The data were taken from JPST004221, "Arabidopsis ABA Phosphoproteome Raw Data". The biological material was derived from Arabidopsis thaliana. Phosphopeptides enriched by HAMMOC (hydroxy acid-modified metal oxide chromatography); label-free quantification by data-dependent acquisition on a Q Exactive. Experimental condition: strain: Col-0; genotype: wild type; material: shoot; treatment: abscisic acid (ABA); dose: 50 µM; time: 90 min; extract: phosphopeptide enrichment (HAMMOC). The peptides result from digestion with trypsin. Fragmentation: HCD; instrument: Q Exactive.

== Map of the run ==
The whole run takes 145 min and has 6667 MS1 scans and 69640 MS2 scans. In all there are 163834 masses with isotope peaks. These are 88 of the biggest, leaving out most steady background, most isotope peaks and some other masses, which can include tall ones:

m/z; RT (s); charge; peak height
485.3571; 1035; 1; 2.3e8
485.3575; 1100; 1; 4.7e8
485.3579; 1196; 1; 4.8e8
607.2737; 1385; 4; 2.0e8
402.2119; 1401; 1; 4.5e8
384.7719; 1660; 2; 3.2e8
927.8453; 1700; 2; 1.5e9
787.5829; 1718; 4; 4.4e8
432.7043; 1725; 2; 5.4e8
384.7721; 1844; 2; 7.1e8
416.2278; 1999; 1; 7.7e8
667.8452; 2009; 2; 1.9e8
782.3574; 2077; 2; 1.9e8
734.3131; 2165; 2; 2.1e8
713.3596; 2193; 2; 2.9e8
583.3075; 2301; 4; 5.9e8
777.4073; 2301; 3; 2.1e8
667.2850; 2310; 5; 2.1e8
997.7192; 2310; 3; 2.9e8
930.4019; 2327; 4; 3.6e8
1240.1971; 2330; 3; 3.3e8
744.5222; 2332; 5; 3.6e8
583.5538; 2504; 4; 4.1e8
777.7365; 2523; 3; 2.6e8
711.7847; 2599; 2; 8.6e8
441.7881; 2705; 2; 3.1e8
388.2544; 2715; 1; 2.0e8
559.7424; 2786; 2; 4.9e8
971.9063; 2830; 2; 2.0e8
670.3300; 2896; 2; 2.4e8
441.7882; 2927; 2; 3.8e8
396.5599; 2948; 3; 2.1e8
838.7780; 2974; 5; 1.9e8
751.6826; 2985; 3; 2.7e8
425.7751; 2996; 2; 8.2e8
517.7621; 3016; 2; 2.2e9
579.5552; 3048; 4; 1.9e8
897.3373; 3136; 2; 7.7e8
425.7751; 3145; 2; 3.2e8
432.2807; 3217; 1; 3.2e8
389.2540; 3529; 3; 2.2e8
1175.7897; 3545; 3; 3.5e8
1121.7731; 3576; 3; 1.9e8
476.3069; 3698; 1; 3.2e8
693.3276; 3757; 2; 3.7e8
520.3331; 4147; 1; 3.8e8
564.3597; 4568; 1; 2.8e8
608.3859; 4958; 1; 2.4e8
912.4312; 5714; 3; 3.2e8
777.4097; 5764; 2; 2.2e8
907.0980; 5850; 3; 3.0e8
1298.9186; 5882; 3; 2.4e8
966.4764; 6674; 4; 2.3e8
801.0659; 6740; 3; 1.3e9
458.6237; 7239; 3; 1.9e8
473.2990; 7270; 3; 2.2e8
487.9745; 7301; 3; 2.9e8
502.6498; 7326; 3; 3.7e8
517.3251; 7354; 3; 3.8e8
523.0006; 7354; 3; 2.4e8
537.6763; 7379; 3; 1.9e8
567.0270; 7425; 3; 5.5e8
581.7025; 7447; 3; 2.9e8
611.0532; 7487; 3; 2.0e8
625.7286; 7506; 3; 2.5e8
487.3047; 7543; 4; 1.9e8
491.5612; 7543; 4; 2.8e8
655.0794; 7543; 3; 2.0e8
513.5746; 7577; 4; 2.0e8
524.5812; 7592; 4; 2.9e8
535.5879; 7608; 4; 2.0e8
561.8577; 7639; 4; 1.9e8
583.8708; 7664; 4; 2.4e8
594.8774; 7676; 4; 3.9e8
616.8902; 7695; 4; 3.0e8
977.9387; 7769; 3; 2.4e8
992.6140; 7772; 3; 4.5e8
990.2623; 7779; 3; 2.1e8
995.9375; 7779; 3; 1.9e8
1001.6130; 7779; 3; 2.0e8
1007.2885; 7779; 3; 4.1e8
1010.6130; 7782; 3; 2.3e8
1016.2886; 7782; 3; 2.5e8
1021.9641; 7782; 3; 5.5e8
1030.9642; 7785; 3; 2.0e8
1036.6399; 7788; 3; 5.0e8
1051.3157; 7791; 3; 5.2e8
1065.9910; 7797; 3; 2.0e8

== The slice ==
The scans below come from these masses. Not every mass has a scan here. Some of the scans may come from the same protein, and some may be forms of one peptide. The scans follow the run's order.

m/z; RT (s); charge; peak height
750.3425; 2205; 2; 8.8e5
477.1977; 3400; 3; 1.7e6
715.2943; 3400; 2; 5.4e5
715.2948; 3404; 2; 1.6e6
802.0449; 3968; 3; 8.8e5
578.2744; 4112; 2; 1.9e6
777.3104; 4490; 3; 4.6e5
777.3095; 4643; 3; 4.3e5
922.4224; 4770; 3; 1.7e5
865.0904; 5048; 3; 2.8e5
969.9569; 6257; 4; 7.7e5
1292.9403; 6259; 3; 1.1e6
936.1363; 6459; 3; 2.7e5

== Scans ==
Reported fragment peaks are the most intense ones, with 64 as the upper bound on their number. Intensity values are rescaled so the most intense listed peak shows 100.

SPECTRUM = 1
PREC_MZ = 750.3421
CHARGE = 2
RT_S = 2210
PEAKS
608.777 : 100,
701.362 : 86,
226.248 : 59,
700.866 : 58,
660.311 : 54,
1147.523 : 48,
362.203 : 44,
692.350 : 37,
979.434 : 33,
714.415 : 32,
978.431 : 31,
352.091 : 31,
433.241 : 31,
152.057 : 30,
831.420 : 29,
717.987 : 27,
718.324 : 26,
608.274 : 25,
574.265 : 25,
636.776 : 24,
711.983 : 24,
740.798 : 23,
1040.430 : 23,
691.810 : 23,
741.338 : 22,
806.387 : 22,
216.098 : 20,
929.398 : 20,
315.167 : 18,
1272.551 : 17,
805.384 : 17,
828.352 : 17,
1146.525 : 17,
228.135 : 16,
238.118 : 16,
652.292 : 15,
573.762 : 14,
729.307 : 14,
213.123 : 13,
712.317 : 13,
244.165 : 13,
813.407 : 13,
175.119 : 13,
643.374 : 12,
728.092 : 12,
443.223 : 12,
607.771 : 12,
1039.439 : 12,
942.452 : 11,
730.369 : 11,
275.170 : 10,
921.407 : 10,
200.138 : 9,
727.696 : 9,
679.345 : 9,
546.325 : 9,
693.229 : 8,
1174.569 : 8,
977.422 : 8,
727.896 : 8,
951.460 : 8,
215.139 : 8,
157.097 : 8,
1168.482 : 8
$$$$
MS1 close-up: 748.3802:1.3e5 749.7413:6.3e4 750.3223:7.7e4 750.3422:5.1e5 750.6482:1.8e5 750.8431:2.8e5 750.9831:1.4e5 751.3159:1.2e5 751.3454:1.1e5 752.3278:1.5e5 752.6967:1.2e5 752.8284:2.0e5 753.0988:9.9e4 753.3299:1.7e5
ID: GGISQQTS(+79.97)DLASQK, probability 0.98
From: Protein PAT1 homolog 2 (PAT1H2, Q94C98)
Assignments: 275.17 is y2, 362.20 is y3, 433.24 is y4, 546.33 is y5, 828.35 is y7, 929.40 is y8, 1272.55 is y11, 636.78 is y11 2+, 228.14 is b3, 315.17 is b4, 443.22 is b5, 730.37 is y7-H3PO4, 831.42 is y8-H3PO4, 1039.44 is y9-H2O, 1040.43 is y9-NH3, 1168.48 is y10-NH3, 1174.57 is y11-H3PO4, 200.14 is a3, 741.34 is prec-H2O 2+

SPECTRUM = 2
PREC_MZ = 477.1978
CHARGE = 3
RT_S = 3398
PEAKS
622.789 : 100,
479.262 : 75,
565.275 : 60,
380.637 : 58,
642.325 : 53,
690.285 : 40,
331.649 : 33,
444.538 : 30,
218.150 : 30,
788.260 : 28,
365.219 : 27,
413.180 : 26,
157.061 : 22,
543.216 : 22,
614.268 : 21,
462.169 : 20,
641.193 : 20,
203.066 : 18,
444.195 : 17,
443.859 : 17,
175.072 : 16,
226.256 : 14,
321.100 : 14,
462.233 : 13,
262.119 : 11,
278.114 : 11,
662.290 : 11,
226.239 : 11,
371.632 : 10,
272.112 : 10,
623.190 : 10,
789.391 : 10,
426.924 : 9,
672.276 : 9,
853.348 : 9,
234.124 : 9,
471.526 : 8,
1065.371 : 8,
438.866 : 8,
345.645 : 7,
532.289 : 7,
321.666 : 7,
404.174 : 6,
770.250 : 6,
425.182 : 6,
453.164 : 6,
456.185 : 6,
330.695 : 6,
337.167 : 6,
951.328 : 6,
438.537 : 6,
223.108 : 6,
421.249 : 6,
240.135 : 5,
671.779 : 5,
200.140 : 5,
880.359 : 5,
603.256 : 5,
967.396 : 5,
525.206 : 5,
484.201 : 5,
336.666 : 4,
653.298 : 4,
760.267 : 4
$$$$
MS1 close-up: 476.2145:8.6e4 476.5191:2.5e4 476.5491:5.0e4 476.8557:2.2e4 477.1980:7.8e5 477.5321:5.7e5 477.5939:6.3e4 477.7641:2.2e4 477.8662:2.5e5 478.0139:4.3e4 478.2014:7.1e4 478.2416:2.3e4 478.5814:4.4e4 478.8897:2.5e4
ID: SDS(+79.97)RDFYNFAK, probability 0.99
From: Protein PAT1 homolog 2 (PAT1H2, Q94C98)
Assignments: 218.15 is y2, 365.22 is y3, 479.26 is y4, 240.14 is y4 2+, 642.33 is y5, 321.67 is y5 2+, 789.39 is y6, 614.27 is y9 2+, 671.78 is y10 2+, 203.07 is b2, 641.19 is b5, 321.10 is b5 2+, 788.26 is b6, 951.33 is b7, 1065.37 is b8, 200.14 is y2-H2O, 462.23 is y4-NH3, 565.28 is y9-H3PO4 2+, 622.79 is y10-H3PO4 2+, 543.22 is b5-H3PO4, 272.11 is b5-H3PO4 2+, 690.29 is b6-H3PO4, 770.25 is b6-H2O, 345.65 is b6-H3PO4 2+, 853.35 is b7-H3PO4, 967.40 is b8-H3PO4, 484.20 is b8-H3PO4 2+, 175.07 is a2, 760.27 is a6, 444.54 is prec-H3PO4 3+, 471.53 is prec-NH3 3+, 234.12 is internal NF-CO, 262.12 is internal NF, 278.11 is internal YN, 425.18 is internal FYN

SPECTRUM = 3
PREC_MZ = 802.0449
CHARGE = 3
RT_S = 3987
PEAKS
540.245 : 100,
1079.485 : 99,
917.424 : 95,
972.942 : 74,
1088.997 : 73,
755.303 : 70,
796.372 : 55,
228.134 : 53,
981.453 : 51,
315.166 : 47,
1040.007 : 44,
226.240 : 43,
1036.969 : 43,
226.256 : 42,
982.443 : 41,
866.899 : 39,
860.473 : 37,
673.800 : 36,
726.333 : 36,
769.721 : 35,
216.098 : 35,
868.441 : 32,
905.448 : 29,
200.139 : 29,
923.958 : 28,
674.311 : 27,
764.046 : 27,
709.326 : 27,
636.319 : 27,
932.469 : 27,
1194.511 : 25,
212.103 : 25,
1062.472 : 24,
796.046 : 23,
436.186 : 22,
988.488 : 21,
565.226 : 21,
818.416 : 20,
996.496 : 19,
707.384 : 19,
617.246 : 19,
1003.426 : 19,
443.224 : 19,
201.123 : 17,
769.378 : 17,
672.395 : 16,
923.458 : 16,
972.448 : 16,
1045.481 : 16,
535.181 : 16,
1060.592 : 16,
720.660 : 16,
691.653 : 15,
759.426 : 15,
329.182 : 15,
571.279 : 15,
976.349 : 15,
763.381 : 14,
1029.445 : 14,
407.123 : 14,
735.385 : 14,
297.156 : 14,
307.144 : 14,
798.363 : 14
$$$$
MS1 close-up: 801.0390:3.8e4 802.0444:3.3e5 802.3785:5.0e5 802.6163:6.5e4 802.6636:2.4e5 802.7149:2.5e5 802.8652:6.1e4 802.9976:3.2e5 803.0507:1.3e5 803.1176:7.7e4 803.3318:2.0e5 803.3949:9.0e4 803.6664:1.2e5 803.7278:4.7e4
Compared with scan 1, the neutral mass is about 904.44 Da heavier. Recurring here: scan 1's b3, b4 and b5. Moved by the same mass, divided by the ion's charge: that scan's y11 2+ to 1089.00 (y19 2+ here).
ID: GGISQQTSDLASQKS(+79.97)ESGLQFR, probability 0.50; else GGISQQTSDLASQKSES(+79.97)GLQFR, probability 0.20; else GGISQQTSDLAS(+79.97)QKSESGLQFR, probability 0.15
The fragments leave the site open.
From: Protein PAT1 homolog 2 (PAT1H2, Q94C98)
Assignments for the first candidate: 707.38 is y6, 1003.43 is y8, 709.33 is y12 2+, 866.90 is y15 2+, 917.42 is y16 2+, 981.45 is y17 2+, 1045.48 is y18 2+, 1089.00 is y19 2+, 726.33 is y19 3+, 228.13 is b3, 315.17 is b4, 443.22 is b5, 571.28 is b6, 818.42 is y7-H2O, 905.45 is y8-H3PO4, 868.44 is y16-H3PO4 2+, 932.47 is y17-H3PO4 2+, 972.45 is y17-H2O 2+, 972.94 is y17-NH3 2+, 996.50 is y18-H3PO4 2+, 1036.97 is y18-NH3 2+, 1040.01 is y19-H3PO4 2+, 297.16 is b4-H2O, 200.14 is a3, 769.38 is prec-H3PO4 3+, 796.05 is prec-H2O 3+, 796.37 is prec-NH3 3+, 201.12 is internal IS, 216.10 is internal SQ, 329.18 is internal ISQ

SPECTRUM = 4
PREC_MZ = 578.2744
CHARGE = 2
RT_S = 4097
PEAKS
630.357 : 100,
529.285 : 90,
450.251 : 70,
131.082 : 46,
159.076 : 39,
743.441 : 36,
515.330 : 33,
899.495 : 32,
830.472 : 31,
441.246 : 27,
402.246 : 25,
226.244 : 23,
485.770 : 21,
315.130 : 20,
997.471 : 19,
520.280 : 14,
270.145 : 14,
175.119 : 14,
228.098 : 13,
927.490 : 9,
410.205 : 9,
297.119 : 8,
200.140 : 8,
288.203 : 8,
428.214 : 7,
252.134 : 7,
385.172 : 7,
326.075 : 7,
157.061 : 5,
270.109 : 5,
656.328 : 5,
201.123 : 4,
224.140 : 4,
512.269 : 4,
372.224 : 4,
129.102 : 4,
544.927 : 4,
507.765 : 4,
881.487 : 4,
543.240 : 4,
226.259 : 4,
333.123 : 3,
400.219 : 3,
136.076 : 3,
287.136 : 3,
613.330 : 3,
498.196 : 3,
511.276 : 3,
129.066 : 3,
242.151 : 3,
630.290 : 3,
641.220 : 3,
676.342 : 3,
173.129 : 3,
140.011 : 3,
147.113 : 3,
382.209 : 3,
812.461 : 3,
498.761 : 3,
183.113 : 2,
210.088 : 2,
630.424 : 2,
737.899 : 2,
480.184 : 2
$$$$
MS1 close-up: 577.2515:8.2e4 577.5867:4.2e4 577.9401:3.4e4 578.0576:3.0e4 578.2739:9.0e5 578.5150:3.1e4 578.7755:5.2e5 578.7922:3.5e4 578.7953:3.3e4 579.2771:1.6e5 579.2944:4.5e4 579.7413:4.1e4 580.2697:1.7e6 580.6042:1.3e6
ID: SAS(+79.97)SLDLNLR, probability 0.99
From: Tetratricopeptide repeat (TPR)-like superfamily protein (At4g32340, A0A654FV25)
Assignments: 175.12 is y1, 288.20 is y2, 402.25 is y3, 515.33 is y4, 630.36 is y5, 743.44 is y6, 372.22 is y6 2+, 830.47 is y7, 997.47 is y8, 159.08 is b2, 326.08 is b3, 641.22 is b6, 613.33 is y5-NH3, 812.46 is y7-H2O, 899.50 is y8-H3PO4, 450.25 is y8-H3PO4 2+, 485.77 is y9-H3PO4 2+, 228.10 is b3-H3PO4, 315.13 is b4-H3PO4, 428.21 is b5-H3PO4, 543.24 is b6-H3PO4, 656.33 is b7-H3PO4, 131.08 is a2, 529.29 is prec-H3PO4 2+, 173.13 is internal SL-CO, 183.11 is internal SL-H2O, 201.12 is internal SL

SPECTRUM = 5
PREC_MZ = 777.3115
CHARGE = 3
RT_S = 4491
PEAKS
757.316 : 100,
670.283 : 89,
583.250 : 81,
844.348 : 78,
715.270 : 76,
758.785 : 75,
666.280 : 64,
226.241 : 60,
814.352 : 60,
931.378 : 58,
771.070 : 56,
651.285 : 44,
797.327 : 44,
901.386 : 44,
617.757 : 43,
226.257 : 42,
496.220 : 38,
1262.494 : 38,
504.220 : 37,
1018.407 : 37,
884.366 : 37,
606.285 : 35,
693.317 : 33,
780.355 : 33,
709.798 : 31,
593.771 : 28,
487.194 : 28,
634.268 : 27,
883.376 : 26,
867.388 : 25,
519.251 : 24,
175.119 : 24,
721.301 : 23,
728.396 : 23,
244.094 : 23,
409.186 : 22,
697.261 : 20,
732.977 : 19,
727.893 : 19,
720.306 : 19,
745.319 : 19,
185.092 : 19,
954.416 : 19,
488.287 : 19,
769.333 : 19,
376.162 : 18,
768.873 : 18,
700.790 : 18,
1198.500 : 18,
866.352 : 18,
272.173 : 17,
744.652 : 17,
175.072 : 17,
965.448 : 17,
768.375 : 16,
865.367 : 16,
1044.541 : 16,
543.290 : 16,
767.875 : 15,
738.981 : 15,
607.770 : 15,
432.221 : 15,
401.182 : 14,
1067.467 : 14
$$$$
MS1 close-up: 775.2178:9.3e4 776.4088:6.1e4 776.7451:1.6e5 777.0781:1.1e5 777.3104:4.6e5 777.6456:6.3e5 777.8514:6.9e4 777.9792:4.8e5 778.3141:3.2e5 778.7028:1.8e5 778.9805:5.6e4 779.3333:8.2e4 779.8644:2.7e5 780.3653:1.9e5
ID: FGGNQFYSPS(+79.97)FSSSSSSSSM(+15.99)R, probability 0.95
From: Uncharacterized protein At4g08330, chloroplastic (At4g08330, Q9STN5)
Assignments: 175.12 is y1, 409.19 is y3, 496.22 is y4, 583.25 is y5, 670.28 is y6, 757.32 is y7, 844.35 is y8, 931.38 is y9, 1018.41 is y10, 715.27 is y13 2+, 758.79 is y14 2+, 376.16 is b4, 504.22 is b5, 651.29 is b6, 814.35 is b7, 901.39 is b8, 432.22 is y4-CH4SO, 519.25 is y5-CH4SO, 606.29 is y6-CH4SO, 693.32 is y7-CH4SO, 954.42 is y10-CH4SO, 617.76 is y12-H3PO4 2+, 666.28 is y13-H3PO4 2+, 709.80 is y14-H3PO4 2+, 487.19 is b5-NH3, 634.27 is b6-NH3, 797.33 is b7-NH3, 883.38 is b8-H2O, 884.37 is b8-NH3, 1067.47 is b10-H3PO4, 744.65 is prec-H3PO4 3+, 175.07 is internal SS, 185.09 is internal SP

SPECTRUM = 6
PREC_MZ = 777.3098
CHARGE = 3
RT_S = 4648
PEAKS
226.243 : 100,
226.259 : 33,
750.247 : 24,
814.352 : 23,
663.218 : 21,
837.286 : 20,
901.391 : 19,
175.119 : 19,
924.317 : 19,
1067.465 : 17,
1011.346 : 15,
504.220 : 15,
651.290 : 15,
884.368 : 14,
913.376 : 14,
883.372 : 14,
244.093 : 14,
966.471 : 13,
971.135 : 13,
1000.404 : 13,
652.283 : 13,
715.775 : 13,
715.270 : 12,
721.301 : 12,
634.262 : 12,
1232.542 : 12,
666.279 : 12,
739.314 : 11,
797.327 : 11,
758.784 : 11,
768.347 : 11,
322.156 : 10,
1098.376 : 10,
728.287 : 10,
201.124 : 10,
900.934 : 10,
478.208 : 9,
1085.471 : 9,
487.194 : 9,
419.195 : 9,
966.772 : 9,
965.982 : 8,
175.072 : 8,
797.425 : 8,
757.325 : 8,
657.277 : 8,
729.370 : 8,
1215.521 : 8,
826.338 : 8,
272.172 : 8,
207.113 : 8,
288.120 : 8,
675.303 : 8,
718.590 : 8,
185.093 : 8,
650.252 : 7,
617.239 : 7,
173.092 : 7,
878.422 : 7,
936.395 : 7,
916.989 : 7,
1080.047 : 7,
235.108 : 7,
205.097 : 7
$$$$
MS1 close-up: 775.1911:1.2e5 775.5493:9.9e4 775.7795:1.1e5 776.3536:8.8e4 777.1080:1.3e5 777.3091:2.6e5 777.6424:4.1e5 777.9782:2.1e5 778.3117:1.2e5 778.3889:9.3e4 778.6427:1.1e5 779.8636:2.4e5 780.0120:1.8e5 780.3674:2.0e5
Same precursor as scan 5, but 3 min later. A modification may sit on another residue here, which would move the fragments between the two sites. Recurring here: that scan's b5, b6, b7, b8, y1, y13 2+ and y14 2+.
ID: FGGNQFYSPSFSSSSSSSS(+79.97)M(+15.99)R, probability 0.55; else FGGNQFYSPSFSSSSSSS(+79.97)SM(+15.99)R, probability 0.40
The fragments leave the site open.
From: Uncharacterized protein At4g08330, chloroplastic (At4g08330, Q9STN5)
Assignments for the first candidate: 175.12 is y1, 322.16 is y2, 663.22 is y5, 750.25 is y6, 837.29 is y7, 924.32 is y8, 1011.35 is y9, 1098.38 is y10, 715.27 is y13 2+, 758.78 is y14 2+, 728.29 is y20 3+, 205.10 is b2, 504.22 is b5, 651.29 is b6, 814.35 is b7, 901.39 is b8, 1085.47 is b10, 1232.54 is b11, 478.21 is y4-H3PO4, 652.28 is y6-H3PO4, 739.31 is y7-H3PO4, 826.34 is y8-H3PO4, 913.38 is y9-H3PO4, 1000.40 is y10-H3PO4, 666.28 is y13-H3PO4 2+, 487.19 is b5-NH3, 634.26 is b6-NH3, 797.33 is b7-NH3, 883.37 is b8-H2O, 884.37 is b8-NH3, 1067.47 is b10-H2O, 1215.52 is b11-NH3, 175.07 is internal SS, 185.09 is internal SP, 207.11 is internal SF-CO, 235.11 is internal SF, 419.20 is internal SPSF, 715.78 is y13 2+ 13C

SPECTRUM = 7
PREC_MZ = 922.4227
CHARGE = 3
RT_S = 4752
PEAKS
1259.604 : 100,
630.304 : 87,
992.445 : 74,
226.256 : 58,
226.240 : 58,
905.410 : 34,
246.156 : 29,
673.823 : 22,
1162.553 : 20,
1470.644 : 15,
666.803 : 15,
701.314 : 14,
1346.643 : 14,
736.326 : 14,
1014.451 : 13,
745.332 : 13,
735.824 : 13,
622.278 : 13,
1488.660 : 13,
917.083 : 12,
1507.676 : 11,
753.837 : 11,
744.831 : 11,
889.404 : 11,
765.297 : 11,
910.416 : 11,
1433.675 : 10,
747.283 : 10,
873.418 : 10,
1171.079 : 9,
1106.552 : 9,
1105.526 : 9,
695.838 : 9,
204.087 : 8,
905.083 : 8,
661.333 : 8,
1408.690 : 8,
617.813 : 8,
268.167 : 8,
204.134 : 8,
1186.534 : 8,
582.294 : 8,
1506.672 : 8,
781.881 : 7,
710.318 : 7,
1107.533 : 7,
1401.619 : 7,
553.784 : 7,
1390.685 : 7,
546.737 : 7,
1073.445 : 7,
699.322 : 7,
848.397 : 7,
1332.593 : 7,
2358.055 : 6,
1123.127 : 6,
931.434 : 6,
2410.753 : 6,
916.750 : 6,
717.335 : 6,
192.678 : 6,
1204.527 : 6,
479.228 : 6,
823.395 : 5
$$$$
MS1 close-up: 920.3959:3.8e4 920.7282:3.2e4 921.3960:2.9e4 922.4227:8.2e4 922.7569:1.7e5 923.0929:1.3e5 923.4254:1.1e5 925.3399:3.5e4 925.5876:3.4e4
ID: no peptide assigned

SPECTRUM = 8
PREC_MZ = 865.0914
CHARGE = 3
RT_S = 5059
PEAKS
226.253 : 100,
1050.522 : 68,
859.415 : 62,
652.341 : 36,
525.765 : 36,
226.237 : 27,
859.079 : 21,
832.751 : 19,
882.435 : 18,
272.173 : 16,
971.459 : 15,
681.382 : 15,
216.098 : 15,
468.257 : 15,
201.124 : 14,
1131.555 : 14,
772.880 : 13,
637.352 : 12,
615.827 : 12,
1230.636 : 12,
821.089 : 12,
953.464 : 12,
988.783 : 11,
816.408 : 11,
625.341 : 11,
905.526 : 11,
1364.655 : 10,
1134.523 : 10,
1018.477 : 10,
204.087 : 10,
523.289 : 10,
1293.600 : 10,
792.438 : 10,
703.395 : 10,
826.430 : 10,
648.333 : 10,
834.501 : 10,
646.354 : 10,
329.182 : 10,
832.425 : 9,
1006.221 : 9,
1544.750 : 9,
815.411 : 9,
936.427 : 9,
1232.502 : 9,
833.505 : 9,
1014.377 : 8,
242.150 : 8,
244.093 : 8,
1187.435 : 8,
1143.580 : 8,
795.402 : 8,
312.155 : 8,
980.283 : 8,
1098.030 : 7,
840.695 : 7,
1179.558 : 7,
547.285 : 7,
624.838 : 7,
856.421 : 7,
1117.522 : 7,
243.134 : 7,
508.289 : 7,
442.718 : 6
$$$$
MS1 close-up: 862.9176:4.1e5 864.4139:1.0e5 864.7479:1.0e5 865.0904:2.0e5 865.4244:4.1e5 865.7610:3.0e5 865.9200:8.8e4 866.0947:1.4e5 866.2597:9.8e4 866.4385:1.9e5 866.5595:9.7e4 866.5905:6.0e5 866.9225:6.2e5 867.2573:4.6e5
ID: QSLAHLAALQSQLYSS(+79.97)YPSPSHK, probability 0.75; else QSLAHLAALQSQLYS(+79.97)SYPSPSHK, probability 0.10
The fragments leave the site open.
From: Protein PAT1 homolog 2 (PAT1H2, Q94C98)
Assignments for the first candidate: 468.26 is y4, 652.34 is y6, 815.41 is y7, 1232.50 is y10, 216.10 is b2, 329.18 is b3, 792.44 is b8, 905.53 is b9, 624.84 is b12 2+, 681.38 is b13 2+, 971.46 is b17 2+, 442.72 is y8-H3PO4 2+, 1134.52 is y10-H3PO4, 312.16 is b3-NH3, 703.40 is b7-H2O, 508.29 is b10-H2O 2+, 832.43 is prec-H3PO4 3+, 859.08 is prec-H2O 3+, 859.42 is prec-NH3 3+

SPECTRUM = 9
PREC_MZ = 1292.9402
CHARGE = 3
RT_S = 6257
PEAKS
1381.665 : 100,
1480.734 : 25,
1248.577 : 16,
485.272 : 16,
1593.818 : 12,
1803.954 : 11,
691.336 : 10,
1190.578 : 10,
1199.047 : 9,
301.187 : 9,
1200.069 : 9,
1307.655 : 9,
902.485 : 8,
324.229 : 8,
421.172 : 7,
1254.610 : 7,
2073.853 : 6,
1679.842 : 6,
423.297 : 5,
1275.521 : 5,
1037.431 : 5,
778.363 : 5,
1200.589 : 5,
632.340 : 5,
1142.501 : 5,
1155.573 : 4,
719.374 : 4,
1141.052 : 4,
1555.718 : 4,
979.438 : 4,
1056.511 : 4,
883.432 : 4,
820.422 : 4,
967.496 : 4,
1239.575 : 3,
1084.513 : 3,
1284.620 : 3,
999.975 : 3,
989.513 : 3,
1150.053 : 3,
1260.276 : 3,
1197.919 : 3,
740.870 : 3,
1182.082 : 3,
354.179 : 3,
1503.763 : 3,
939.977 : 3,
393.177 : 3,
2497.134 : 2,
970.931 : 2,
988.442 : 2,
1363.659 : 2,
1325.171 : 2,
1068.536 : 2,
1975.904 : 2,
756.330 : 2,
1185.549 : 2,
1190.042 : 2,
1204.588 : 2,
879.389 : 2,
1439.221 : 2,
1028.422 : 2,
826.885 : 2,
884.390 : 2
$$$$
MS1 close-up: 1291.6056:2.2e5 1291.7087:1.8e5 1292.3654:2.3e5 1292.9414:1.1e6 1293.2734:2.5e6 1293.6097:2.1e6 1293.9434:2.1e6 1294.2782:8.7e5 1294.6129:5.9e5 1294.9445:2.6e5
ID: TS(+79.97)SYPQQQTQLQHYSSEPIIVPESTFTSFPSPGK, probability 0.35; else TSS(+79.97)YPQQQTQLQHYSSEPIIVPESTFTSFPSPGK, probability 0.35; else T(+79.97)SSYPQQQTQLQHYSSEPIIVPESTFTSFPSPGK, probability 0.20
The fragments leave the site open.
From: Protein PAT1 homolog 2 (PAT1H2, Q94C98)
Assignments for the first candidate: 301.19 is y3, 485.27 is y5, 632.34 is y6, 719.37 is y7, 820.42 is y8, 967.50 is y9, 1068.54 is y10, 1155.57 is y11, 1284.62 is y12, 1381.67 is y13, 691.34 is y13 2+, 1480.73 is y14, 740.87 is y14 2+, 1593.82 is y15, 1803.95 is y17, 902.49 is y17 2+, 1439.22 is y26 2+, 1679.84 is y30 2+, 2073.85 is b17, 1037.43 is b17 2+, 1142.50 is b19 2+, 1199.05 is b20 2+, 1248.58 is b21 2+, 1363.66 is y13-H2O, 421.17 is b4-H3PO4, 988.44 is b17-H3PO4 2+, 1028.42 is b17-H2O 2+, 1150.05 is b20-H3PO4 2+, 1190.04 is b20-H2O 2+, 1239.58 is b21-H2O 2+, 1260.28 is prec-H3PO4 3+, 324.23 is internal PII, 354.18 is internal PQQ, 423.30 is internal PIIV

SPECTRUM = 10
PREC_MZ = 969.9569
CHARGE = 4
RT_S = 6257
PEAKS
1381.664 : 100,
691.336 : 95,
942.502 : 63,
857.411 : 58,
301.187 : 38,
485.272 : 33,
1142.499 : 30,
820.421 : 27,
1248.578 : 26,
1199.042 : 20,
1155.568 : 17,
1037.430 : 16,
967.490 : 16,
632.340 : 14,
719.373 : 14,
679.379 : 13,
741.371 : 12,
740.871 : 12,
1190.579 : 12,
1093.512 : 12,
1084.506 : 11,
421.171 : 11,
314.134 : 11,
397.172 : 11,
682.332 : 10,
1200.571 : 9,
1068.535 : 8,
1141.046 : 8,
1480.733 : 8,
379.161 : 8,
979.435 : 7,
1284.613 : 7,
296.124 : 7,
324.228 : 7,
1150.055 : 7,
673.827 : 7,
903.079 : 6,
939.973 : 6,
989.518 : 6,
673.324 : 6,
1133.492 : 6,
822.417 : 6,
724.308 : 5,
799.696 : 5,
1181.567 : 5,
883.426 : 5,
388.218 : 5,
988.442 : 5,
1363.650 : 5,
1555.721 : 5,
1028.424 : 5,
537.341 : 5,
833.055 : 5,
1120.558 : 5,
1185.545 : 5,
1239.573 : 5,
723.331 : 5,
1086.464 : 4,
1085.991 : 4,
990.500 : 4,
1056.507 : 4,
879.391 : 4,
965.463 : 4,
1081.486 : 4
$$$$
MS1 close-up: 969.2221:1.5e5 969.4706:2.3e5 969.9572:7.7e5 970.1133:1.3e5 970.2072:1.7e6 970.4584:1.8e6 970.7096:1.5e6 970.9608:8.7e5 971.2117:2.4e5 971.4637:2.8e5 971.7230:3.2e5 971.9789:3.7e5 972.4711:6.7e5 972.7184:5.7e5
ID: TSS(+79.97)YPQQQTQLQHYSSEPIIVPESTFTSFPSPGK, probability 0.20; else TS(+79.97)SYPQQQTQLQHYSSEPIIVPESTFTSFPSPGK, probability 0.20; else TSSYPQQQT(+79.97)QLQHYSSEPIIVPESTFTSFPSPGK, probability 0.15; else T(+79.97)SSYPQQQTQLQHYSSEPIIVPESTFTSFPSPGK, probability 0.10
The fragments leave the site open.
From: Protein PAT1 homolog 2 (PAT1H2, Q94C98), if the peptide is right
Assignments for the first candidate: 301.19 is y3, 388.22 is y4, 485.27 is y5, 632.34 is y6, 719.37 is y7, 820.42 is y8, 967.49 is y9, 1068.54 is y10, 1155.57 is y11, 1284.61 is y12, 1381.66 is y13, 691.34 is y13 2+, 1480.73 is y14, 740.87 is y14 2+, 1037.43 is b17 2+, 1142.50 is b19 2+, 1199.04 is b20 2+, 1248.58 is b21 2+, 1363.65 is y13-H2O, 682.33 is y13-H2O 2+, 421.17 is b4-H3PO4, 988.44 is b17-H3PO4 2+, 1028.42 is b17-H2O 2+, 1093.51 is b19-H3PO4 2+, 1133.49 is b19-H2O 2+, 1150.06 is b20-H3PO4 2+, 1239.57 is b21-H2O 2+, 296.12 is internal SEP-H2O, 314.13 is internal SEP, 324.23 is internal PII, 741.37 is y14 2+ 13C

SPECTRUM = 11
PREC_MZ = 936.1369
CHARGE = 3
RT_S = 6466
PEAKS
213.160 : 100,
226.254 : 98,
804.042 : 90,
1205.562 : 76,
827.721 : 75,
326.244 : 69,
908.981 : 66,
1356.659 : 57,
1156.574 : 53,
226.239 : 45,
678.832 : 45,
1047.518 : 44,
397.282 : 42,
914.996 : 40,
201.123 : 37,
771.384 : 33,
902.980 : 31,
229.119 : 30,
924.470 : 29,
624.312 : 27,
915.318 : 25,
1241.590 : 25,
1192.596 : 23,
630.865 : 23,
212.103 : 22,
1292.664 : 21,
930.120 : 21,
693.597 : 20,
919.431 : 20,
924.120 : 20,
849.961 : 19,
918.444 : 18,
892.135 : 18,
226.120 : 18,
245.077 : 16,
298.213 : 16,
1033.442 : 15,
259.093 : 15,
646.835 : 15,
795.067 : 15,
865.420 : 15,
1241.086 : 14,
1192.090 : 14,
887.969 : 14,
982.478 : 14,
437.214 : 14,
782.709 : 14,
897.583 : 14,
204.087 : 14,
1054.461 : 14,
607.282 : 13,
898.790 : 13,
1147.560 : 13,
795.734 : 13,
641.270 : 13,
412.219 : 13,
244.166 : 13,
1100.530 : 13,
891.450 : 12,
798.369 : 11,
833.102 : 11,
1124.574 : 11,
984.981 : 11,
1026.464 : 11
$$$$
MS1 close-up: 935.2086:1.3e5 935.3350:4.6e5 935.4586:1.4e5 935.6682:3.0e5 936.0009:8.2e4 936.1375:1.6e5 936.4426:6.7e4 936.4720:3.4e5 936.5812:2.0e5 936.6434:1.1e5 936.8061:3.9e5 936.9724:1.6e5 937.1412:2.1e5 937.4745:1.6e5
ID: VLIAPNGSVYS(+79.97)LGVPLLAEHM(+15.99)NSSNK, probability 0.40; else VLIAPNGS(+79.97)VYSLGVPLLAEHM(+15.99)NSSNK, probability 0.20
The fragments leave the site open.
From: Potassium transporter 13 (POT13, Q8LPL8), if the peptide is right
Assignments for the first candidate: 1033.44 is y9, 1356.66 is y12, 678.83 is y12 2+, 1205.56 is y22 2+, 1241.09 is y23 2+, 827.72 is y23 3+, 865.42 is y24 3+, 213.16 is b2, 326.24 is b3, 397.28 is b4, 1241.59 is y11-H2O, 1292.66 is y12-CH4SO, 646.84 is y12-CH4SO 2+, 1156.57 is y22-H3PO4 2+, 1192.09 is y23-H3PO4 2+, 298.21 is internal LIA, 1192.60 is y23-H3PO4 2+ 13C

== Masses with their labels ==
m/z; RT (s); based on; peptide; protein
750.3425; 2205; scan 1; GGISQQTS(+79.97)DLASQK; PAT1H2
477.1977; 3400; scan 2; SDS(+79.97)RDFYNFAK; PAT1H2
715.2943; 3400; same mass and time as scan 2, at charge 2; SDS(+79.97)RDFYNFAK; PAT1H2
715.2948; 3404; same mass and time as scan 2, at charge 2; SDS(+79.97)RDFYNFAK; PAT1H2
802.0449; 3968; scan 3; GGISQQTSDLASQKS(+79.97)ESGLQFR (site uncertain); PAT1H2
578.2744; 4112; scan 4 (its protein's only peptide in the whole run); SAS(+79.97)SLDLNLR; Tetratricopeptide repeat (TPR)-like superfamily protein (A0A654FV25) (rests on one peptide)
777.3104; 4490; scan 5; FGGNQFYSPS(+79.97)FSSSSSSSSM(+15.99)R; At4g08330
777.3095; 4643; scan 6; FGGNQFYSPSFSSSSSSSS(+79.97)M(+15.99)R (site uncertain); At4g08330
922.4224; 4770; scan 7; unlabelled; -
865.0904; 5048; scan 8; QSLAHLAALQSQLYSS(+79.97)YPSPSHK (site uncertain); PAT1H2
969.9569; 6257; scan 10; TSS(+79.97)YPQQQTQLQHYSSEPIIVPESTFTSFPSPGK (only a guess); PAT1H2, if the peptide is right
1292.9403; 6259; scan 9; TS(+79.97)SYPQQQTQLQHYSSEPIIVPESTFTSFPSPGK (site uncertain); PAT1H2
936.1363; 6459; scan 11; VLIAPNGSVYS(+79.97)LGVPLLAEHM(+15.99)NSSNK (only a guess); POT13, if the peptide is right

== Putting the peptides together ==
- Scans 1, 2, 3, 8 and 9: 5 peptides of Protein PAT1 homolog 2 (PAT1H2, Q94C98). These scans cover residues 4-14, 157-190, 308-330 and 354-375 of its 787 residues. Scan 10 may belong here too.